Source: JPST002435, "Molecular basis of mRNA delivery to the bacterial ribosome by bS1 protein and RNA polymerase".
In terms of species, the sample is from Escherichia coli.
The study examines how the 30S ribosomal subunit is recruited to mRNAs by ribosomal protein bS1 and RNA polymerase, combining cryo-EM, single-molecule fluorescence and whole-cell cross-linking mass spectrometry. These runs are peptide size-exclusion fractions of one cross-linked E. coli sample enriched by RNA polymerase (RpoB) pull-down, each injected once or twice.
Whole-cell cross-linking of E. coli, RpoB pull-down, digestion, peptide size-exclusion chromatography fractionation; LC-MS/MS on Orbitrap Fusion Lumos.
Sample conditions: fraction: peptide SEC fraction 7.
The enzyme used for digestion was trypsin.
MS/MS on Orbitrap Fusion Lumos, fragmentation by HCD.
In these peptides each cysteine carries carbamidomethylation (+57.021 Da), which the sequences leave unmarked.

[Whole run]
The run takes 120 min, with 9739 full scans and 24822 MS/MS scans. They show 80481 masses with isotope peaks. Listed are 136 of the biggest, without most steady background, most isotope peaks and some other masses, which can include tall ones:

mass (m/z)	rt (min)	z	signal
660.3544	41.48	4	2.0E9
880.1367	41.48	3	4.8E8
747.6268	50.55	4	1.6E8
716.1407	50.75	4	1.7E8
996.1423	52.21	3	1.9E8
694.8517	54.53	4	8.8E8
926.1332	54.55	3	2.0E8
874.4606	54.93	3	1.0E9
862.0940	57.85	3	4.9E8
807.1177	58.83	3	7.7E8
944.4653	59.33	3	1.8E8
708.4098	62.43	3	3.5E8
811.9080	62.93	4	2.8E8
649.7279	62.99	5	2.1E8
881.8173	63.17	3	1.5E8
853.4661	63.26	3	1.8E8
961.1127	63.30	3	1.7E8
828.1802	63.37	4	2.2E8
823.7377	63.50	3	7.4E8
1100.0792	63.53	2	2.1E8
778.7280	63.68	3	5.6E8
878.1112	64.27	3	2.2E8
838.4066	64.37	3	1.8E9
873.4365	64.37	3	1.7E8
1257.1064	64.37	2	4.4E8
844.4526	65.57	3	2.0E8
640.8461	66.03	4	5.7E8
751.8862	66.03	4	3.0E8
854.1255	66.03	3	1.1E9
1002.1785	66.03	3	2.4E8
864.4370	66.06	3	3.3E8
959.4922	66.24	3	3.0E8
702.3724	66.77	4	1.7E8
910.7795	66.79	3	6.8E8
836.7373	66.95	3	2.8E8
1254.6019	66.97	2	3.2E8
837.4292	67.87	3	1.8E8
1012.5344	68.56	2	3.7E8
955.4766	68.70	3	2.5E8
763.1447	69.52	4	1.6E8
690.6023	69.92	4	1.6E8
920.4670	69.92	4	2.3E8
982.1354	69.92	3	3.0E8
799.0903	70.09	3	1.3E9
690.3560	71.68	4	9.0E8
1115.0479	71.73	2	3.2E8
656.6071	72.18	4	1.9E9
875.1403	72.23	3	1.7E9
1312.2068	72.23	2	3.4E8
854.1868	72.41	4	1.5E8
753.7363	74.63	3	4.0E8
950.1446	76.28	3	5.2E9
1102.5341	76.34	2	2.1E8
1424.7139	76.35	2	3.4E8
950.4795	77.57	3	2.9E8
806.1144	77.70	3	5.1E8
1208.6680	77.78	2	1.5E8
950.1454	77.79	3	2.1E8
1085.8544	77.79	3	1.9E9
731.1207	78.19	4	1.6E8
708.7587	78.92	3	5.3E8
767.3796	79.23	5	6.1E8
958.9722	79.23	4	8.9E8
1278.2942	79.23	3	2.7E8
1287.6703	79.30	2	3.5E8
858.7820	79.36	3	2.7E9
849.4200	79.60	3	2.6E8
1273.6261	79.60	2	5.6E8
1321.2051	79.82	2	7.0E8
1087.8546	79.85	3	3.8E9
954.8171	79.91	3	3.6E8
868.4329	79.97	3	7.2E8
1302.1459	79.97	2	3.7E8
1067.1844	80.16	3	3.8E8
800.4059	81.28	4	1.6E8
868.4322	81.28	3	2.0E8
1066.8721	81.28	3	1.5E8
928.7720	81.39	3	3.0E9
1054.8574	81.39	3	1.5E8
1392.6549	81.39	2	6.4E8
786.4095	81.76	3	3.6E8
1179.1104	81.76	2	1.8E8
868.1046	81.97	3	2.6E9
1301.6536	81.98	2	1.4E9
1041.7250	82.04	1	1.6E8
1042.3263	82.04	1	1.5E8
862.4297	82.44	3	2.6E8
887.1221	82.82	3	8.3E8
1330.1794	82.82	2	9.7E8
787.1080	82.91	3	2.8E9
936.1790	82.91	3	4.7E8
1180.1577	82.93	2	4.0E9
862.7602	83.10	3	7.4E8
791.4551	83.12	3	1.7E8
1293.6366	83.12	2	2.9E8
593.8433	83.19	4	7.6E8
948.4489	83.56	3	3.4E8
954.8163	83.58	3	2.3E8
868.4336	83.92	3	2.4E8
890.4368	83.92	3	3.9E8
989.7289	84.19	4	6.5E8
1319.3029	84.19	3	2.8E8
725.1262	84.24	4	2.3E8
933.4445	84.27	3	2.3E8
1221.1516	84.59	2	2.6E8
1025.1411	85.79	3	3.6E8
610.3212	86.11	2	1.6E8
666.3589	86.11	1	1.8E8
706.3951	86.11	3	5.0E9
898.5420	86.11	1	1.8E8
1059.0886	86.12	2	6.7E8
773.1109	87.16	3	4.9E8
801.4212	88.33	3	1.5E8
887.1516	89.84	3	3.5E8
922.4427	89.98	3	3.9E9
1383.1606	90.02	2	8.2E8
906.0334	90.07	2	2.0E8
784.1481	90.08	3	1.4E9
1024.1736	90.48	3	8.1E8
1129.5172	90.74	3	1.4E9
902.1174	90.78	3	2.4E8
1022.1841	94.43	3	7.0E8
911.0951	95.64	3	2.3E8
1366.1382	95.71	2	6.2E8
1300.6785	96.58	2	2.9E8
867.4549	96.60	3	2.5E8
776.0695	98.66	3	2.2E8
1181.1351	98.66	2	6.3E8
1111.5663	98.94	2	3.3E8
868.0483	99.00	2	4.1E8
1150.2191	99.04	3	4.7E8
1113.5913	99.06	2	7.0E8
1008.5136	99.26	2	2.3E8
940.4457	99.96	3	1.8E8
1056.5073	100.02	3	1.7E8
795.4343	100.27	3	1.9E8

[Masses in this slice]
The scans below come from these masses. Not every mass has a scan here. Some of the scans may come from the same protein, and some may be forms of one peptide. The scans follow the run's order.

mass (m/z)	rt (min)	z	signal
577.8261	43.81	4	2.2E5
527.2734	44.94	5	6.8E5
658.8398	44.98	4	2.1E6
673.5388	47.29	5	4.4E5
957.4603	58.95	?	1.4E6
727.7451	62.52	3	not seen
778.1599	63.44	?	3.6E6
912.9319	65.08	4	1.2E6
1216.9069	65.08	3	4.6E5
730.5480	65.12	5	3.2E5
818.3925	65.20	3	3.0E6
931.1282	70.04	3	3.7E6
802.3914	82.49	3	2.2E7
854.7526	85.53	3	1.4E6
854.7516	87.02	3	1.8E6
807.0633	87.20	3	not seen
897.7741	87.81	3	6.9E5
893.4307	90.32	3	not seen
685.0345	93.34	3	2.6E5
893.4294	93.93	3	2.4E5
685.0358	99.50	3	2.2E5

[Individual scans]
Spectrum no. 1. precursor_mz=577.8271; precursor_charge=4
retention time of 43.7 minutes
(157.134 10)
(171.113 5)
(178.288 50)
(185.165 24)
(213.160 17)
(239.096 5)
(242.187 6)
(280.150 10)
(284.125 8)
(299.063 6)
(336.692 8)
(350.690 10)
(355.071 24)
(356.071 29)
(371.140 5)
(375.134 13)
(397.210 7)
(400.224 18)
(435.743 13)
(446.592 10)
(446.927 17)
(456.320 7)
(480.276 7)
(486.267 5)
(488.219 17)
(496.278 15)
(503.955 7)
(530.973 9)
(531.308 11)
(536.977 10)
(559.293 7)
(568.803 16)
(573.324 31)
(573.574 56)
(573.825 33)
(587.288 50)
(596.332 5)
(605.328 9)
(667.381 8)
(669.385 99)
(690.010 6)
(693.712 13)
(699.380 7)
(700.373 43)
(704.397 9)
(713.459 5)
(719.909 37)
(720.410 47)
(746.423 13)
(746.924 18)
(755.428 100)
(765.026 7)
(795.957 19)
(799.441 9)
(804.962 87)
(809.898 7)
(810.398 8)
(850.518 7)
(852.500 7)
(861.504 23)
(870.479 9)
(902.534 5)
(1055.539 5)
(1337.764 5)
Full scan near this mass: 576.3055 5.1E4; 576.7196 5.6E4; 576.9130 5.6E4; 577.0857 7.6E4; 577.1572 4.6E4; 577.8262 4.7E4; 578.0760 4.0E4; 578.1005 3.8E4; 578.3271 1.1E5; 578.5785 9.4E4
Explained peaks: 456.32: y4, 713.46: y6 +KE, 850.52: y7 +H, 1337.76: y11, 669.39: y11^2, 446.59: y11^3, 719.91: y12^2 +T, 480.28: y12^3, 755.43: y13^2 +A, 503.96: y13^3, 804.96: y14^2 +V, 536.98: y14^3, 861.50: y15^2 +I, 699.38: y18^3 +DCV, 213.16: b2 +LV, 488.22: b4 +DC, 587.29: b5 +V, 700.37: b6 +I, 799.44: b7 +V, 870.48: b8 +A, 242.19: y2-H2O, 746.42: y13-H2O^2, 795.96: y14-H2O^2, 852.50: y15-H2O^2, 902.53: y16-NH3^2, 185.17: a2, 559.29: a5, 573.32: p-H2O^4, 573.57: p-NH3^4, 171.11: int. VA, 375.13: int. VDC, 446.93: y11^3 13C, 573.83: p-NH3^4 13C, 720.41: y12^2 13C, 746.92: y13-H2O^2 13C
Proposed sequence: LVDCVIVATPNYLHKEPVIK (almost certain, 99%)

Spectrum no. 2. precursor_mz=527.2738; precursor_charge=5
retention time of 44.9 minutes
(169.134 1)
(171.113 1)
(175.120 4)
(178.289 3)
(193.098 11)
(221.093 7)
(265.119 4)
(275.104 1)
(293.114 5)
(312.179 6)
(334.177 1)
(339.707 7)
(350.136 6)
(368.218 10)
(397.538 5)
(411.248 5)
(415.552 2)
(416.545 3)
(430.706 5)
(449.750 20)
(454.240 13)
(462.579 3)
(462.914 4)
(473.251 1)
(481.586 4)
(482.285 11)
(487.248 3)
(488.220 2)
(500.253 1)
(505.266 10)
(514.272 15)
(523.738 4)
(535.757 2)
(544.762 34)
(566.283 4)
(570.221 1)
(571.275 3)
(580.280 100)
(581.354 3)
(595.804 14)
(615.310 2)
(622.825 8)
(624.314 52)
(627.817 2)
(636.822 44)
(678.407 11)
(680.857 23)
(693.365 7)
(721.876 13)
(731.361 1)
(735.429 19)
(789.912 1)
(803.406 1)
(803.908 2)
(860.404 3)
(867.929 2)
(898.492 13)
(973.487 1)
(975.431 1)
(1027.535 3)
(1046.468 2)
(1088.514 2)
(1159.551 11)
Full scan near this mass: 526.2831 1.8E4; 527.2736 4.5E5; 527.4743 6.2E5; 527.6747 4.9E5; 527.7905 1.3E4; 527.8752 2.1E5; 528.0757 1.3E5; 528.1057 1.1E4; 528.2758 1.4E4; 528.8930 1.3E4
Explained peaks: 175.12: y1 +R, 312.18: y2 +H, 411.25: y3 +V, 482.29: y4 +A, 581.35: y5 +V, 678.41: y6 +P, 339.71: y6^2, 735.43: y7 +G, 368.22: y7^2, 898.49: y8 +Y, 449.75: y8^2, 1027.54: y9 +E, 514.27: y9^2, 595.80: y10^2 +Y, 397.54: y10^3, 624.31: y11^2 +G, 416.55: y11^3, 680.86: y12^2 +L, 454.24: y12^3, 731.36: b7, 860.40: b8 +E, 430.71: b8^2, 973.49: b9 +I, 487.25: b9^2, 1088.51: b10 +D, 544.76: b10^2, 1159.55: b11 +A, 580.28: b11^2, 636.82: b12^2 +I, 693.37: b13^2 +L, 462.58: b13^3, 721.88: b14^2 +G, 481.59: b14^3, 803.41: b15^2 +Y, 867.93: b16^2 +E, 505.27: y9-H2O^2, 615.31: y11-H2O^2, 535.76: b10-H2O^2, 571.28: b11-H2O^2, 627.82: b12-H2O^2, 171.11: int. LG, 193.10: int. GY-CO, 221.09: int. GY, 265.12: int. YE-CO, 275.10: int. YE-H2O, 293.11: int. YE, 334.18: int. LGY, 350.14: int. GYE, 462.91: b13^3 13C, 803.91: b15^2 13C
Proposed sequence: IAGHHSQEIDAILGYEYGPVAVHR (almost certain, 99%)

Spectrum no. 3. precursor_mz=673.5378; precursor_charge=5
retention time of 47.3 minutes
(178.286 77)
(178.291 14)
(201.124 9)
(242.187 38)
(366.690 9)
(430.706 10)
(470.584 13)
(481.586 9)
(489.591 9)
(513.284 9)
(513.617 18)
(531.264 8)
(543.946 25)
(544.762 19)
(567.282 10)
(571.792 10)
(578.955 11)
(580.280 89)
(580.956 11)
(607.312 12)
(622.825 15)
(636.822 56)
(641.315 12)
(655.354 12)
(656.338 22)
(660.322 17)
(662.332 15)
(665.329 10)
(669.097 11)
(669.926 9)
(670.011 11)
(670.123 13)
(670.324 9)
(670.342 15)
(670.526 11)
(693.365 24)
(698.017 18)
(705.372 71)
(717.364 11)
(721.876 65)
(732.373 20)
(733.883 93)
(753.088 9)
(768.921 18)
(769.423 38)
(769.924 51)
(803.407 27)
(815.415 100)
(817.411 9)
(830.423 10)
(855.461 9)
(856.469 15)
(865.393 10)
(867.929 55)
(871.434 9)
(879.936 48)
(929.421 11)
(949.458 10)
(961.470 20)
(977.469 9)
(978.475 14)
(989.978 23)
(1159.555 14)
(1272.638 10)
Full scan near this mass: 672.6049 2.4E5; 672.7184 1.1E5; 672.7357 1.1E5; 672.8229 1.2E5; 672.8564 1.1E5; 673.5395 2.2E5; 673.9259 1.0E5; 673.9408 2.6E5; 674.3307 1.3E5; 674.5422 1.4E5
Compared with scan 2, the neutral mass is about 731.32 Da heavier. Shared peaks include that scan's b11, b11^2, b12^2, b13^2, b14^2, b14^3, b15^2 and b16^2. Shifted by that mass, divided by the ion's charge: scan 2's y6^2 to 705.37 (y12^2 here), y7^2 to 733.88 (y13^2 here), y8^2 to 815.42 (y14^2 here), y9^2 to 879.94 (y15^2 here), y10^2 to 961.47 (y16^2 here).
Explained peaks: 571.79: y9^2, 607.31: y10^2 +A, 705.37: y12^2 +PV, 470.58: y12^3, 733.88: y13^2 +G, 489.59: y13^3, 815.42: y14^2 +Y, 543.95: y14^3, 879.94: y15^2 +E, 961.47: y16^2 +Y, 641.32: y16^3, 989.98: y17^2 +G, 660.32: y17^3, 698.02: y18^3 +L, 430.71: b8^2, 544.76: b10^2 +ID, 1159.56: b11 +A, 580.28: b11^2, 1272.64: b12 +I, 636.82: b12^2, 693.37: b13^2 +L, 721.88: b14^2 +G, 481.59: b14^3, 803.41: b15^2 +Y, 867.93: b16^2 +E, 578.96: b16^3, 949.46: b17^2 +Y
Proposed sequence: IAGHHSQEIDAILGYEYGPVAVHRDDMITR (highly likely, 90%)

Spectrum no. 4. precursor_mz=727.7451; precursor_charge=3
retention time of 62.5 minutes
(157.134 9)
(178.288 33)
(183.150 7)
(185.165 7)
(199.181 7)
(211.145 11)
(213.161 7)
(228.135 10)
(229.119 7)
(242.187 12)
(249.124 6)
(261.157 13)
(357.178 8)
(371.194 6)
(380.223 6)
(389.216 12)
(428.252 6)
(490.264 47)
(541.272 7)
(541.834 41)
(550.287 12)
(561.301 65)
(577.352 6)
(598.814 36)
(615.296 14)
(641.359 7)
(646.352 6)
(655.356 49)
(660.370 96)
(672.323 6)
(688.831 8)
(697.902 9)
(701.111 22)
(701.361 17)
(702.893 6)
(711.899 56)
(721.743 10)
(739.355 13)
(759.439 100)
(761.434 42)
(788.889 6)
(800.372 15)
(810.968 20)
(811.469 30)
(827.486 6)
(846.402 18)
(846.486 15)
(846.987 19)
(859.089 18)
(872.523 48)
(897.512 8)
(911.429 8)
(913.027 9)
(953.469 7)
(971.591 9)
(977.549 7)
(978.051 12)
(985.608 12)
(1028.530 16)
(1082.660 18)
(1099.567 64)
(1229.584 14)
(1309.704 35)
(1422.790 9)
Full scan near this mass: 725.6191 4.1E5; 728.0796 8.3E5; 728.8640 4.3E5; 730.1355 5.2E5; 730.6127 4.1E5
Explained peaks: 261.16: y3 +GGK, 389.22: y4 +Q, 490.26: y5 +T, 561.30: y6 +A, 660.37: y7 +V, 759.44: y8 +V, 380.22: y8^2, 872.52: y9 +I, 985.61: y10 +L, 1082.66: y11 +P, 541.83: y11^2, 577.35: y12^2 +A, 913.03: y18^2, 977.55: y19^2 +E, 228.14: b3 +GAV, 357.18: b4 +E, 672.32: b7 +TAE[+14.0157], 1028.53: b10 +KLD, 1099.57: b11 +A, 550.29: b11^2, 598.81: b12^2 +P, 1309.70: b13 +L, 655.36: b13^2, 1422.79: b14 +I, 711.90: b14^2, 761.43: b15^2 +V, 810.97: b16^2 +V, 846.49: b17^2 +A, 428.25: y9-NH3^2, 646.35: b13-H2O^2, 702.89: b14-H2O^2, 721.74: p-H2O^3, 183.15: int. PL-CO, 185.17: int. IV-CO, 211.15: int. PL, 213.16: int. IV, 229.12: int. VE, 242.19: int. KL, 811.47: b16^2 13C, 846.99: b17^2 13C, 978.05: y19^2 13C
Proposed sequence: GAVETAE[+14.0157]KLDAPLIVVATQGGK (more likely than not, 70%) or GAVE[+14.0157]TAEKLDAPLIVVATQGGK (less likely, 10%) or GAVETAEKLD[+14.0157]APLIVVATQGGK (less likely, 5%)
The site of the modification is ambiguous.

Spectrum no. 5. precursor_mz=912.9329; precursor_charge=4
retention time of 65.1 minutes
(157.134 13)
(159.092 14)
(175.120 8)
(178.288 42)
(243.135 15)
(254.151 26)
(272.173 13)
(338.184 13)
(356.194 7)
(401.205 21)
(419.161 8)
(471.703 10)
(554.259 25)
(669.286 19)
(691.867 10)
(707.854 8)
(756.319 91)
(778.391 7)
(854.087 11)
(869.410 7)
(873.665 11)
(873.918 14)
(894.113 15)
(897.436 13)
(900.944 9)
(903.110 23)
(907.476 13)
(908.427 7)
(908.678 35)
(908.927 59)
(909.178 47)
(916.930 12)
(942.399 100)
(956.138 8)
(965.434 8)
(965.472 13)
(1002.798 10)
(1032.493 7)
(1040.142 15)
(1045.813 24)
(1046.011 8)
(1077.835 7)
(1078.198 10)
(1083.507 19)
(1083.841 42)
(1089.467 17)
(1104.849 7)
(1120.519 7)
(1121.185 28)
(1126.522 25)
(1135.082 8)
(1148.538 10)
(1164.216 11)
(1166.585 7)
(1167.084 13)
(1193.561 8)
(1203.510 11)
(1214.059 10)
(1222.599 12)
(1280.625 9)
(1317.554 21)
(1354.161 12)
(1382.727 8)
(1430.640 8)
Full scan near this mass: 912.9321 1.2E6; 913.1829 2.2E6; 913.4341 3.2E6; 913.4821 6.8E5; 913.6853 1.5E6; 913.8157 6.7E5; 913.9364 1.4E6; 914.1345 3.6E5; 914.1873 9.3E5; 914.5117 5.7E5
Explained peaks: 175.12: y1 +R, 338.18: y2 +Y, 554.26: y4 +SE, 669.29: y5 +D, 756.32: y6 +S, 942.40: y7 +W, 471.70: y7^2, 1089.47: y8 +F, 1203.51: y9 +N, 1317.55: y10 +N, 1430.64: y11 +I, 1148.54: y18^2, 1214.06: y19^2 +M, 1002.80: y24^3, 1045.81: y25^3 +E, 1083.51: y26^3 +I, 1126.52: y27^3 +E, 1164.22: y28^3 +I, 401.21: b4, 1222.60: b11, 1046.01: b18^2, 1166.59: b20^2 +QI, 1280.63: b22^2 +NN, 854.09: b22^3, 1354.16: b23^2 +F, 903.11: b23^3, 1032.49: b26^3 +WSD, 254.15: b3-H2O, 908.43: p-H2O^4, 908.68: p-NH3^4, 243.14: int. IE, 356.19: int. QIN, 159.09: imm. W, 908.93: p-NH3^4 13C, 909.18: p-NH3^4 13C2, 1083.84: y26^3 13C, 1167.08: b20^2 13C
Proposed sequence: ASIEIEIDHDVMTEEKLHQINNFWSDSEYR (almost certain, 99%)

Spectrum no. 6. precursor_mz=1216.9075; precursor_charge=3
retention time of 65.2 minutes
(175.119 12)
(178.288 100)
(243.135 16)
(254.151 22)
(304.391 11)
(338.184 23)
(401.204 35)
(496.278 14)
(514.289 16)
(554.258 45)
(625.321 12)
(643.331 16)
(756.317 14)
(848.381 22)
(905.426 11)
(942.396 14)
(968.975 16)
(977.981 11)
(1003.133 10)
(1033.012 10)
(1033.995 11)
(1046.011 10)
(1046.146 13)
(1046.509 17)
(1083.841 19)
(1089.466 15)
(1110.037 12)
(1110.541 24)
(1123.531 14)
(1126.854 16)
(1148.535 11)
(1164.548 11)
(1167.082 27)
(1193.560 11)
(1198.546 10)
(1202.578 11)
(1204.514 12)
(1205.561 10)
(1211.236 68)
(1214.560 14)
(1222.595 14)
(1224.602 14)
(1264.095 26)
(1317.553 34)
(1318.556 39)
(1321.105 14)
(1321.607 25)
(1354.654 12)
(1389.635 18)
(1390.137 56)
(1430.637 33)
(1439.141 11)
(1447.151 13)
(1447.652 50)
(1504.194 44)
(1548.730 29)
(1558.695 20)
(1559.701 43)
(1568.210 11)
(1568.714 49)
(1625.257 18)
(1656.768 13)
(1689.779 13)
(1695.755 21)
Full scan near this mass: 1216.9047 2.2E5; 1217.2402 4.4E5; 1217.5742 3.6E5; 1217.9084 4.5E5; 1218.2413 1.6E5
The same neutral mass as scan 5, at another charge and at about the same time. Shared peaks include scan 5's y2, y4, y6, y7, y8, y10, y11 and y18^2.
Explained peaks: 175.12: y1 +R, 338.18: y2 +Y, 554.26: y4 +SE, 756.32: y6 +SD, 942.40: y7 +W, 1089.47: y8 +F, 1317.55: y10 +NN, 1430.64: y11 +I, 1558.70: y12 +Q, 1695.76: y13 +H, 848.38: y13^2, 968.98: y15^2 +KL, 1148.54: y18^2 +TEE, 1321.11: y21^2 +DVM, 1389.64: y22^2 +H, 1447.15: y23^2 +D, 1568.21: y25^2 +EI, 401.20: b4, 514.29: b5 +I, 643.33: b6 +E, 1123.53: b10, 1222.60: b11 +V, 1046.01: b18^2, 1110.04: b19^2 +Q, 1559.70: y25-NH3^2, 254.15: b3-H2O, 496.28: b5-H2O, 625.32: b6-H2O, 1211.24: p-NH3^3, 243.14: int. IE, 1046.51: b18^2 13C, 1110.54: b19^2 13C, 1318.56: y10 13C, 1321.61: y21^2 13C, 1390.14: y22^2 13C
Proposed sequence: ASIEIEIDHDVMTEEKLHQINNFWSDSEYR (almost certain, 99%)

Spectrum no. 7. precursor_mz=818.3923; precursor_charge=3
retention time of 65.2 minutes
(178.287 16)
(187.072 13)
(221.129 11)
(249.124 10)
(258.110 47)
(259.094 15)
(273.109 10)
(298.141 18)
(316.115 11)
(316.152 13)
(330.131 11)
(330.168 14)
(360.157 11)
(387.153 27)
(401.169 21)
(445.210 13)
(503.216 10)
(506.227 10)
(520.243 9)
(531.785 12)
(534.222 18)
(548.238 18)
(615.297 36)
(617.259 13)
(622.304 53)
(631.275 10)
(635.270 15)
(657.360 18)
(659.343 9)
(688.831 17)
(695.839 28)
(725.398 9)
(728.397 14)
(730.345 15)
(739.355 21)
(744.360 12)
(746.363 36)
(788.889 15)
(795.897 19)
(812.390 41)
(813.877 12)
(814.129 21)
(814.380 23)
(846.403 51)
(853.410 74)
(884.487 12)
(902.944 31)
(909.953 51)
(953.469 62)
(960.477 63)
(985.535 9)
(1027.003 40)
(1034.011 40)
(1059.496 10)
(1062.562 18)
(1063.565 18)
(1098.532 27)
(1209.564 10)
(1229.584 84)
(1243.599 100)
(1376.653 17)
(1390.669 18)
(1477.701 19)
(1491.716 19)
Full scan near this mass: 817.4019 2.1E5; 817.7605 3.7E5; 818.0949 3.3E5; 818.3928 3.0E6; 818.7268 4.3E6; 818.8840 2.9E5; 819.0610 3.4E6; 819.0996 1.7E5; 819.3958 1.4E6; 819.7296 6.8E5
Explained peaks: -
Proposed sequence: none found

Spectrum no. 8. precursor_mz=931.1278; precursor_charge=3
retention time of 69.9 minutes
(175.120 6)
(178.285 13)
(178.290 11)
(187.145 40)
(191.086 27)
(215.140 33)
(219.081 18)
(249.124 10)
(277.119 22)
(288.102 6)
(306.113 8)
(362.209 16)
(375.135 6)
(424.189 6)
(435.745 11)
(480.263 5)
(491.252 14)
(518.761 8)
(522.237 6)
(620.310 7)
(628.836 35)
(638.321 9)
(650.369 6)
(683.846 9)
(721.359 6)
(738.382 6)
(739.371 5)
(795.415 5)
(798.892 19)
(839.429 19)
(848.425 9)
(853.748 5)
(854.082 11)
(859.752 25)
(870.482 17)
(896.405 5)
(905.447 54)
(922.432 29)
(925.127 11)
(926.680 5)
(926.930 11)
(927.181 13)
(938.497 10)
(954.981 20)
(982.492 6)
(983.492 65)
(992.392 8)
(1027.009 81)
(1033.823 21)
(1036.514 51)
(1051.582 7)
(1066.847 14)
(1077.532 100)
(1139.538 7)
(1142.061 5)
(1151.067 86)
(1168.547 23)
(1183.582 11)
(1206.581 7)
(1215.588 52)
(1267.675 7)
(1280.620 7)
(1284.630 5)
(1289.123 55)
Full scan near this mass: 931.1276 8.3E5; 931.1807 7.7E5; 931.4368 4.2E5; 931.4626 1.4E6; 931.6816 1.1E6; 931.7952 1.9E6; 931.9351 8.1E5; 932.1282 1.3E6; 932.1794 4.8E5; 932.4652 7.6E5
Explained peaks: 175.12: y1 +R, 522.24: y4 +ESM, 683.85: y11^2, 798.89: y13^2 +TE, 848.43: y14^2 +V, 905.45: y15^2 +N, 954.98: y16^2 +V, 983.49: y17^2 +G, 1027.01: y18^2 +S, 1077.53: y19^2 +T, 1151.07: y20^2 +F, 1215.59: y21^2 +E, 1289.12: y22^2 +F, 859.75: y22^3, 215.14: b2 +TL, 362.21: b3 +F, 491.25: b4 +E, 638.32: b5 +F, 739.37: b6 +T, 982.49: b9 +SGV, 1142.06: y20-H2O^2, 1206.58: y21-H2O^2, 1280.62: y22-NH3^2, 620.31: b5-H2O, 721.36: b6-H2O, 187.15: a2, 925.13: p-H2O^3, 191.09: int. SM-CO, 219.08: int. SM, 249.12: int. FT, 277.12: int. FE, 424.19: int. FEF
Proposed sequence: TLFEFTSGVNVTESPIIYRDESMR (almost certain, 99%)

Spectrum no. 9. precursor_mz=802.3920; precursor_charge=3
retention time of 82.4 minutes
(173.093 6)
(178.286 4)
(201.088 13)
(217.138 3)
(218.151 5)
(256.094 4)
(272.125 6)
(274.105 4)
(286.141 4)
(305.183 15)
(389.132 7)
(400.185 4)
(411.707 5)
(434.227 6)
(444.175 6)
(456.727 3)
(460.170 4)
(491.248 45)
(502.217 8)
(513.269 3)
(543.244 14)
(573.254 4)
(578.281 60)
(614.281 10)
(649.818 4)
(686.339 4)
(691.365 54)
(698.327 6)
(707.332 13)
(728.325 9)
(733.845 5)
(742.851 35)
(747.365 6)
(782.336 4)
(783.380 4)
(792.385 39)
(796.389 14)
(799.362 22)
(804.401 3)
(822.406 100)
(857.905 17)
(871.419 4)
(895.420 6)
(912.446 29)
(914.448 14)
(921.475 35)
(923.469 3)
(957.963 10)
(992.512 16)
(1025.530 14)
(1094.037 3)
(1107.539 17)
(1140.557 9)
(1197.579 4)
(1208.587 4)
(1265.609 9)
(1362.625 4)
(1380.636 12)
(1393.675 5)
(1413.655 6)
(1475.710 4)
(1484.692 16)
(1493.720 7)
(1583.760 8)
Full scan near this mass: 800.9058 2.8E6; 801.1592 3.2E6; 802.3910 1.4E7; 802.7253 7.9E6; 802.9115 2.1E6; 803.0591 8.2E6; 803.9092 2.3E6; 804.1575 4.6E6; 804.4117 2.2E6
Explained peaks: 218.15: y2 +AK, 305.18: y3 +S, 434.23: y4 +E, 491.25: y5 +G, 578.28: y6 +S, 691.37: y7 +L, 822.41: y8 +M, 411.71: y8^2, 921.48: y9 +V, 992.51: y10 +A, 1107.54: y11 +D, 1208.59: y12 +T, 1265.61: y13 +G, 1380.64: y14 +D, 1493.72: y15 +L, 747.37: y15^2, 201.09: b2 +AE, 272.13: b3 +A, 444.18: b5 +GD, 543.24: b6 +V, 614.28: b7 +A, 728.33: b8 +N, 799.36: b9 +A, 912.45: b10 +I, 1025.53: b11 +L, 1140.56: b12 +D, 1197.58: b13 +G, 1413.66: b15 +TD, 1484.69: b16 +A, 1583.76: b17 +V, 804.40: y8-H2O, 1362.63: y14-H2O, 1475.71: y15-H2O, 1094.04: y23-H2O^2, 782.34: b9-NH3, 895.42: b10-NH3, 173.09: a2, 796.39: p-H2O^3, 256.09: int. DGT-H2O, 274.11: int. DGT, 286.14: int. DVA, 389.13: int. DGTD, 400.19: int. DVAN
Proposed sequence: AEAGDVANAILDGTDAVMLSGESAK (almost certain, 99%)

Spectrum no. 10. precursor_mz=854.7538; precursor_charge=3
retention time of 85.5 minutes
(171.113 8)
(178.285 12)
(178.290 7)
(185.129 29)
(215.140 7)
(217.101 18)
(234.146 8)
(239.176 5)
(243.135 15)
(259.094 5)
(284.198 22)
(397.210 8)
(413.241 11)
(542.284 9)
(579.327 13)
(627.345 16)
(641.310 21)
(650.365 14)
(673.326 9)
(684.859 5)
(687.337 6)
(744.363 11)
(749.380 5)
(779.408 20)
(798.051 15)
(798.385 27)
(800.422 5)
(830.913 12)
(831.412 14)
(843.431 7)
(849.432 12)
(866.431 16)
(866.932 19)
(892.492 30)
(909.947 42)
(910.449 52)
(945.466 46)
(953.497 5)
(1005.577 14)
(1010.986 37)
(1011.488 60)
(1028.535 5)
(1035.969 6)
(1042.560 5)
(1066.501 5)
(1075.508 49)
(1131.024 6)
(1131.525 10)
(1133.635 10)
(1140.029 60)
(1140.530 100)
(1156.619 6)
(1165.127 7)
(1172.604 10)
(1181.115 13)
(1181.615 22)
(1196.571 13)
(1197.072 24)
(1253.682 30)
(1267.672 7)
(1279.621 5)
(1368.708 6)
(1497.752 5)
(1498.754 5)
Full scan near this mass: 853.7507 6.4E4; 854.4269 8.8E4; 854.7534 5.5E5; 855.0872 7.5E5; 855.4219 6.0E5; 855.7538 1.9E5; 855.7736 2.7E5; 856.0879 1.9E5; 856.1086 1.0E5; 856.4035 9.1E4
Explained peaks: 234.15: y2 +SK, 397.21: y3 +Y, 687.34: y5 +E[+14.0157]F, 800.42: y6 +I, 1028.54: y8 +EV, 1156.62: y9 +K, 1253.68: y10 +P, 627.35: y10^2, 1368.71: y11 +D, 684.86: y11^2, 1497.75: y12 +E, 749.38: y12^2, 830.91: y13^2 +Y, 866.43: y14^2 +A, 909.95: y15^2 +S, 945.47: y16^2 +A, 1010.99: y17^2 +M, 1075.51: y18^2 +E, 1140.03: y19^2 +E, 1196.57: y20^2 +I, 798.05: y20^3, 171.11: b2 +GL, 284.20: b3 +I, 413.24: b4 +E, 542.28: b5 +E, 673.33: b6 +M, 744.36: b7 +A, 1066.50: y18-H2O^2, 1131.02: y19-H2O^2, 1131.53: y19-NH3^2, 215.14: int. IE-CO, 243.14: int. IE, 259.09: int. EE, 798.39: y20^3 13C, 831.41: y13^2 13C, 866.93: y14^2 13C, 910.45: y15^2 13C, 1011.49: y17^2 13C, 1140.53: y19^2 13C, 1197.07: y20^2 13C, 1498.75: y12 13C
Proposed sequence: GLIEEMASAYEDPKEVIE[+14.0157]FYSK (highly likely, 85%)

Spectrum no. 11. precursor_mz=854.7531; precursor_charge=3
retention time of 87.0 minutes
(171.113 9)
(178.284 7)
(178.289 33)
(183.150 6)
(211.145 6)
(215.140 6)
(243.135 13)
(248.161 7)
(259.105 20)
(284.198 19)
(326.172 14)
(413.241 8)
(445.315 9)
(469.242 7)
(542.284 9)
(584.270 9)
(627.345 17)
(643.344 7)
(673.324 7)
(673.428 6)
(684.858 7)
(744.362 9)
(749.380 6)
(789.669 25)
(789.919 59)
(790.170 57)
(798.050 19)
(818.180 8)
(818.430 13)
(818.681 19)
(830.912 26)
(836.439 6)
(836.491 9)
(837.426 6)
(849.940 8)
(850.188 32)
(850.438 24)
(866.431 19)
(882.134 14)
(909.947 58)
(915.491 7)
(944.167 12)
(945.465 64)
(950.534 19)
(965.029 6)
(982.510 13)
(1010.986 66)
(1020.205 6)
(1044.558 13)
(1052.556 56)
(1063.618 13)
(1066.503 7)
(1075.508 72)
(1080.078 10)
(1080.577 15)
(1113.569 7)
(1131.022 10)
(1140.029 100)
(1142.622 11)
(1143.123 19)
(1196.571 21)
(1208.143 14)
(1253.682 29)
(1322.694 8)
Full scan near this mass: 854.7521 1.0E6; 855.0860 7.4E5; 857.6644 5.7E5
Explained peaks: 1253.68: y10, 627.35: y10^2, 684.86: y11^2 +D, 749.38: y12^2 +E, 830.91: y13^2 +Y, 866.43: y14^2 +A, 909.95: y15^2 +S, 1010.99: y17^2 +MA, 1075.51: y18^2 +E, 1140.03: y19^2 +E, 1196.57: y20^2 +I, 798.05: y20^3, 171.11: b2 +GL, 284.20: b3 +I, 413.24: b4 +E, 542.28: b5 +E, 673.32: b6 +M, 744.36: b7 +A, 945.47: b17^2, 1066.50: y18-H2O^2, 1131.02: y19-H2O^2, 215.14: int. IE-CO, 243.14: int. IE
Proposed sequence: GLIEEMASAYEDPKE[+14.0157]VIEFYSK (about even, 45%) or GLIEEMASAYEDPKEVIE[+14.0157]FYSK (less likely, 20%) or GLIEEMASAYEDPK[+14.0157]EVIEFYSK (less likely, 5%)
The site of the modification is ambiguous.

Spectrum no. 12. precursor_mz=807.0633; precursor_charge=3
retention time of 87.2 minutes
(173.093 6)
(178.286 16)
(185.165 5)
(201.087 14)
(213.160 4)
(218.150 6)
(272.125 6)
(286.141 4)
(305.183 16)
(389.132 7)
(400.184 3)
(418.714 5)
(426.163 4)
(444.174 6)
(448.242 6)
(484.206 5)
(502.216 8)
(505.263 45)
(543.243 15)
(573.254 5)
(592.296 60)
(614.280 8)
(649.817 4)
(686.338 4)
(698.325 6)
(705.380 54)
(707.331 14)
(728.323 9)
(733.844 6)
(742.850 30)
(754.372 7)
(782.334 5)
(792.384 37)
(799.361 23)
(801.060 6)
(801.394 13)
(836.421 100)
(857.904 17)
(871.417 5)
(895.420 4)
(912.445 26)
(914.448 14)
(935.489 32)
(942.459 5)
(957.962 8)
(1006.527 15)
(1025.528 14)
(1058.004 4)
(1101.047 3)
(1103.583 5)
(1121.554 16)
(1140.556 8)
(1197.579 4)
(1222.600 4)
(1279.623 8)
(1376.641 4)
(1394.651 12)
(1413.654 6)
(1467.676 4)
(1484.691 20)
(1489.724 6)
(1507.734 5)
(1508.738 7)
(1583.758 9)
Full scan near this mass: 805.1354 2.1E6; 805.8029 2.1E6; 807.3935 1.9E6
Compared with scan 9, this peptide measures about 14.01 Da heavier. Recurring here: scan 9's b11, b12, b13, b15, b16, b17, y2 and y3. Shifted by that mass: that scan's y4 to 448.24, y5 to 505.26, y6 to 592.30, y7 to 705.38, y8 to 836.42.
Explained peaks: 218.15: y2 +AK, 305.18: y3 +S, 448.24: y4 +E[+14.0157], 505.26: y5 +G, 592.30: y6 +S, 705.38: y7 +L, 836.42: y8 +M, 418.71: y8^2, 935.49: y9 +V, 1006.53: y10 +A, 1121.55: y11 +D, 1222.60: y12 +T, 1279.62: y13 +G, 1394.65: y14 +D, 1507.73: y15 +L, 754.37: y15^2, 201.09: b2 +AE, 272.13: b3 +A, 444.17: b5 +GD, 543.24: b6 +V, 614.28: b7 +A, 728.32: b8 +N, 799.36: b9 +A, 912.45: b10 +I, 1025.53: b11 +L, 1140.56: b12 +D, 1197.58: b13 +G, 1413.65: b15 +TD, 1484.69: b16 +A, 1583.76: b17 +V, 1376.64: y14-H2O, 1489.72: y15-H2O, 1101.05: y23-H2O^2, 426.16: b5-H2O, 782.33: b9-NH3, 895.42: b10-NH3, 1467.68: b16-NH3, 173.09: a2, 801.06: p-H2O^3, 801.39: p-NH3^3, 286.14: int. DVA, 389.13: int. DGTD, 400.18: int. DVAN, 1508.74: y15 13C
Proposed sequence: AEAGDVANAILDGTDAVMLSGE[+14.0157]SAK (highly likely, 90%)

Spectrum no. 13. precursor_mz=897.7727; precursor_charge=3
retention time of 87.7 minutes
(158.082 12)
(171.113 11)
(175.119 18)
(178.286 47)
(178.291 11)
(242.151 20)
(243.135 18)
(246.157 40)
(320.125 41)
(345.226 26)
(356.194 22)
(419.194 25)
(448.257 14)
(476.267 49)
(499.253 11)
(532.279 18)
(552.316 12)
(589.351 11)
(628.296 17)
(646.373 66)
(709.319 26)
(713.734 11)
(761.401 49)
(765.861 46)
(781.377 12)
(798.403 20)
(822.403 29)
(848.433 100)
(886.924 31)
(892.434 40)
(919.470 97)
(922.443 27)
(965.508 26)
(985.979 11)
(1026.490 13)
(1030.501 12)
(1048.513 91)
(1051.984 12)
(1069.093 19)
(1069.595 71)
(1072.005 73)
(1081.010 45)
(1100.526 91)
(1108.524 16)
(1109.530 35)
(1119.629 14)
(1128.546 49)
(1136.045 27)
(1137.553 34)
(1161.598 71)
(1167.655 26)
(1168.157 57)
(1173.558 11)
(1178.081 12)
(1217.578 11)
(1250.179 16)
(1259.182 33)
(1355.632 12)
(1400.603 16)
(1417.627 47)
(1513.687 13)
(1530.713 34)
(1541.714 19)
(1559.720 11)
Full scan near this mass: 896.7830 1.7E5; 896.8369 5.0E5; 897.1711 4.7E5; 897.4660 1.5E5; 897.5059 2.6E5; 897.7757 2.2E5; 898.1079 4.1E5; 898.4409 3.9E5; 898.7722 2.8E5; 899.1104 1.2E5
Explained peaks: 175.12: y1 +R, 246.16: y2 +A, 345.23: y3 +V, 476.27: y4 +M, 589.35: y5 +I, 646.37: y6 +G, 761.40: y7 +D, 848.43: y8 +S, 919.47: y9 +A, 1048.51: y10 +E, 1161.60: y11 +L, 243.14: b2 +IE, 628.30: b5 +NQE[+14.0157], 798.40: b7 +GL, 1026.49: b9 +NN, 1173.56: b10 +F, 1417.63: b12 +DE, 1530.71: b13 +I, 1030.50: y10-H2O, 781.38: b7-NH3, 1400.60: b12-NH3, 1513.69: b13-NH3, 171.11: int. GL
Proposed sequence: IENQE[+14.0157]GLNNFDEILEASDGIMVAR (about even, 45%) or IE[+14.0157]NQEGLNNFDEILEASDGIMVAR (less likely, 25%)
The site of the modification is ambiguous.

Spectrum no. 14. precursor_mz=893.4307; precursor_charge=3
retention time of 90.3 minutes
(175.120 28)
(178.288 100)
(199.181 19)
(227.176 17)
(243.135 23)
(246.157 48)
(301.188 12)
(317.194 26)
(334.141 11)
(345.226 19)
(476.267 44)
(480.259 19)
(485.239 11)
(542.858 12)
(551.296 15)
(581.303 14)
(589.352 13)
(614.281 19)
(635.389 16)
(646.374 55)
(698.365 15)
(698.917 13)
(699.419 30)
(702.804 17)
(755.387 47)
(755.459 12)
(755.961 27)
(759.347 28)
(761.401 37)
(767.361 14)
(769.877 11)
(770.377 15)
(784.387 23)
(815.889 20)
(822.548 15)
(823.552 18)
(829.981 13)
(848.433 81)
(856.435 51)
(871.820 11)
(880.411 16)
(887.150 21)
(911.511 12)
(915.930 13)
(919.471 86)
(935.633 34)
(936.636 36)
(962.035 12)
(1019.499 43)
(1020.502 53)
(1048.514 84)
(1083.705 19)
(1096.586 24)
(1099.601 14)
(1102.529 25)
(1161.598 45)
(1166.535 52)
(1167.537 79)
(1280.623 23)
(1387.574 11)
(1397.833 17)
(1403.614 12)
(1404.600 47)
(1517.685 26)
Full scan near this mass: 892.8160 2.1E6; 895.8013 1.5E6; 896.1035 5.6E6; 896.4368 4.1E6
Explained peaks: 175.12: y1 +R, 246.16: y2 +A, 345.23: y3 +V, 476.27: y4 +M, 589.35: y5 +I, 646.37: y6 +G, 761.40: y7 +D, 848.43: y8 +S, 919.47: y9 +A, 1048.51: y10 +E, 1161.60: y11 +L, 581.30: y11^2, 243.14: b2 +IE, 485.24: b4 +NQ, 614.28: b5 +E, 784.39: b7 +GL, 1404.60: b12, 1517.69: b13 +I, 767.36: b7-NH3, 1387.57: b12-NH3, 199.18: int. IL-CO, 227.18: int. IL
Proposed sequence: IENQEGLNN[+0.9840]FDEILEASDGIMVAR (about even, 55%) or IENQEGLN[+0.9840]NFDEILEASDGIMVAR (about even, 40%)
The site of the modification is ambiguous.

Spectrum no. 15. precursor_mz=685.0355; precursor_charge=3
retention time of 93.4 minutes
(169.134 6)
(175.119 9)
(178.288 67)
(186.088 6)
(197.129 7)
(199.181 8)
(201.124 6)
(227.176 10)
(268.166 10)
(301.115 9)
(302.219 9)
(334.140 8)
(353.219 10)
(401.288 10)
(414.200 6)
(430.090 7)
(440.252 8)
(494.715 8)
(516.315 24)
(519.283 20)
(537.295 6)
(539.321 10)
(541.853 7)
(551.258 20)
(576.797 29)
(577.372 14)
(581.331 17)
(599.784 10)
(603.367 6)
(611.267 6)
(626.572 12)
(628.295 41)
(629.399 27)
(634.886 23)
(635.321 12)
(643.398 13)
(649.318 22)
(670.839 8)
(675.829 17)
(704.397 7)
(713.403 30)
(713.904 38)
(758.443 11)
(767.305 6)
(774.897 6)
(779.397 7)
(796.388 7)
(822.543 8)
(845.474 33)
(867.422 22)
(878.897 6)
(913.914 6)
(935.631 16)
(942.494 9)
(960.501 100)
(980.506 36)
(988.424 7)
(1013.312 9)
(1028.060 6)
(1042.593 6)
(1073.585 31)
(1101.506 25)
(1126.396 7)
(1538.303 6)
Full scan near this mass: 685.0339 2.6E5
Explained peaks: 302.22: y2 +LR[+14.0157], 401.29: y3 +V, 516.32: y4 +D, 629.40: y5 +I, 758.44: y6 +E, 845.47: y7 +S, 960.50: y8 +D, 1073.59: y9 +I, 537.30: y9^2, 713.40: y13^2, 186.09: b2 +AN, 301.12: b3 +D, 414.20: b4 +I, 628.30: b6 +DV, 796.39: b8 +PA, 867.42: b9 +A, 980.51: b10 +L, 942.49: y8-H2O, 704.40: y13-H2O^2, 611.27: b6-NH3, 169.13: int. VP-CO, 197.13: int. VP, 199.18: int. LI-CO, 227.18: int. LI, 268.17: int. VPA, 353.22: int. PAAL, 581.33: int. PAALID, 713.90: y13^2 13C
Proposed sequence: ANDIDVPAALIDSEIDVLR[+14.0157] (about even, 50%) or ANDIDVPAALIDSEID[+14.0157]VLR (less likely, 20%)
The site of the modification is ambiguous.

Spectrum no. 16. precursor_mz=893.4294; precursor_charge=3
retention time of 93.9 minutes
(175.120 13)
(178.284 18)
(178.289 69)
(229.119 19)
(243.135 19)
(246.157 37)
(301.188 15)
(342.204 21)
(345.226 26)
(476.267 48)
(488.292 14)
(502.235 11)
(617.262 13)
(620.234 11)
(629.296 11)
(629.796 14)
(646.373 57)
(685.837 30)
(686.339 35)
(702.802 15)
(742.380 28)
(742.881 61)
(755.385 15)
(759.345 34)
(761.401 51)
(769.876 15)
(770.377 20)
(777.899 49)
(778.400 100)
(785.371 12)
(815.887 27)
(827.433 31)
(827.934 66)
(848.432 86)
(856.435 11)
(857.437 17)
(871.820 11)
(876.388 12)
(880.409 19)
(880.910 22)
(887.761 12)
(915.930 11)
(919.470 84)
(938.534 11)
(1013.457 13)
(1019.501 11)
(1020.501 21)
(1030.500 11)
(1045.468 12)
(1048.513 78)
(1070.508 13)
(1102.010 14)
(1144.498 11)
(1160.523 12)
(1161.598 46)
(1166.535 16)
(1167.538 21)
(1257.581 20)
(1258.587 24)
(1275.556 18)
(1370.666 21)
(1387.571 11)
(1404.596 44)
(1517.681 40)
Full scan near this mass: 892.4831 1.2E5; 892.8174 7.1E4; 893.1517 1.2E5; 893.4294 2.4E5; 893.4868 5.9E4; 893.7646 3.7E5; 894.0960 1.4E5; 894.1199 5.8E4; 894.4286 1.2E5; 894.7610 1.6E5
Explained peaks: 175.12: y1 +R, 246.16: y2 +A, 345.23: y3 +V, 476.27: y4 +M, 646.37: y6 +GI, 761.40: y7 +D, 848.43: y8 +S, 919.47: y9 +A, 1048.51: y10 +E, 1161.60: y11 +L, 243.14: b2 +IE, 785.37: b7, 1013.46: b9 +NN, 1160.52: b10 +F, 1275.56: b11 +D, 1404.60: b12 +E, 1517.68: b13 +I, 1030.50: y10-H2O, 1387.57: b12-NH3, 887.76: p-NH3^3
Proposed sequence: IEN[+0.9840]QEGLNNFDEILEASDGIMVAR (about even, 60%) or IENQ[+0.9840]EGLNNFDEILEASDGIMVAR (less likely, 15%) or IENQEGLNN[+0.9840]FDEILEASDGIMVAR (less likely, 10%) or IENQEGLN[+0.9840]NFDEILEASDGIMVAR (less likely, 10%)
The site of the modification is ambiguous.

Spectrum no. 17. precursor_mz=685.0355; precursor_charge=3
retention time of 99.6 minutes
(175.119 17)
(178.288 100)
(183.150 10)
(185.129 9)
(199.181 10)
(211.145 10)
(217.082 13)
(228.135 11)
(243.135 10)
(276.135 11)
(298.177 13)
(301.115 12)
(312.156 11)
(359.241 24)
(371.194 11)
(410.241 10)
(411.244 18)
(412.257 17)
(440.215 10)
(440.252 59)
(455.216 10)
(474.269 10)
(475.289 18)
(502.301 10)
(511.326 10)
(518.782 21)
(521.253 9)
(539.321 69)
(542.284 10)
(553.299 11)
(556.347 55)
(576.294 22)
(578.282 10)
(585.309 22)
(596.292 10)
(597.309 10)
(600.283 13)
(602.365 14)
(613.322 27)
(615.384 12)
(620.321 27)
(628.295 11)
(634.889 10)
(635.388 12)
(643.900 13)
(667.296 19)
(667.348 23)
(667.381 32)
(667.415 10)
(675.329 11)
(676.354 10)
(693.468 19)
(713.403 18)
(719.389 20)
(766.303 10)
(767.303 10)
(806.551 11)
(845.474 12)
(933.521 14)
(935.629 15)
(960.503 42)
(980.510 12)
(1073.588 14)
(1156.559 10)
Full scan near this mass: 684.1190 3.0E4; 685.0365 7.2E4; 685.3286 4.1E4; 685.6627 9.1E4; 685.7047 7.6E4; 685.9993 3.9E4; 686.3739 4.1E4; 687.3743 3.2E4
Explained peaks: 175.12: y1 +R, 502.30: y4 +DVL, 615.38: y5 +I, 845.47: y7 +SE[+14.0157], 960.50: y8 +D, 1073.59: y9 +I, 713.40: y13^2, 301.12: b3 +AND, 628.30: b6 +IDV, 980.51: b10
Proposed sequence: ANDIDVPAALIDSE[+14.0157]IDVLR (about even, 40%)

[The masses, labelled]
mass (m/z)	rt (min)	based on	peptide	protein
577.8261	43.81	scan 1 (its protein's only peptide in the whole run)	LVDCVIVATPNYLHKEPVIK	nanY (rests on one peptide)
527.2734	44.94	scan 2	IAGHHSQEIDAILGYEYGPVAVHR	proB
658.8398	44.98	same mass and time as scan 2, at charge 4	IAGHHSQEIDAILGYEYGPVAVHR	proB
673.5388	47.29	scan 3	IAGHHSQEIDAILGYEYGPVAVHRDDMITR	proB
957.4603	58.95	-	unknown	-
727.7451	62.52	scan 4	GAVETAE[+14.0157]KLDAPLIVVATQGGK (site uncertain)	pykF
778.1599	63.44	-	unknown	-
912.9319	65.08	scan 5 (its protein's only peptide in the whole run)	ASIEIEIDHDVMTEEKLHQINNFWSDSEYR	Single stranded DNA-binding protein (A0A0H3JDB0) (rests on one peptide)
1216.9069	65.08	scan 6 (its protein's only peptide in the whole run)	ASIEIEIDHDVMTEEKLHQINNFWSDSEYR	Single stranded DNA-binding protein (A0A0H3JDB0) (rests on one peptide)
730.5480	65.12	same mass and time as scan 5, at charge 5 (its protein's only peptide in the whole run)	ASIEIEIDHDVMTEEKLHQINNFWSDSEYR	Single stranded DNA-binding protein (A0A0H3JDB0) (rests on one peptide)
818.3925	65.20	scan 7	unknown	-
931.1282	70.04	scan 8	TLFEFTSGVNVTESPIIYRDESMR	Exonuclease (Q8X5G3)
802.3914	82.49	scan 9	AEAGDVANAILDGTDAVMLSGESAK	pykF
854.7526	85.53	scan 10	GLIEEMASAYEDPKEVIE[+14.0157]FYSK	tig
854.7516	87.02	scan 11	GLIEEMASAYEDPKE[+14.0157]VIEFYSK (only a guess)	tig, if the peptide is right
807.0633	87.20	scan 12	AEAGDVANAILDGTDAVMLSGE[+14.0157]SAK	pykF
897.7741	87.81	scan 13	IENQE[+14.0157]GLNNFDEILEASDGIMVAR (only a guess)	pykF, if the peptide is right
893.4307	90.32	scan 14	IENQEGLNN[+0.9840]FDEILEASDGIMVAR (site uncertain)	pykF
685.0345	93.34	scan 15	ANDIDVPAALIDSEIDVLR[+14.0157] (uncertain)	tig, if the peptide is right
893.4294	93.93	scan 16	IEN[+0.9840]QEGLNNFDEILEASDGIMVAR (site uncertain)	pykF
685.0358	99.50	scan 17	ANDIDVPAALIDSE[+14.0157]IDVLR (only a guess)	tig, if the peptide is right

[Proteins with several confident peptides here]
- Scans 2 and 3: 2 peptides of Glutamate 5-kinase (proB, P0A7B7). These scans cover residues 338-367 of its 367 residues.
- Scans 4, 9, 12, 14 and 16: 3 peptides of Pyruvate kinase I (pykF, P0AD62). These scans cover residues 221-244, 293-317 and 361-382 of its 470 residues. Scan 13 may belong here too.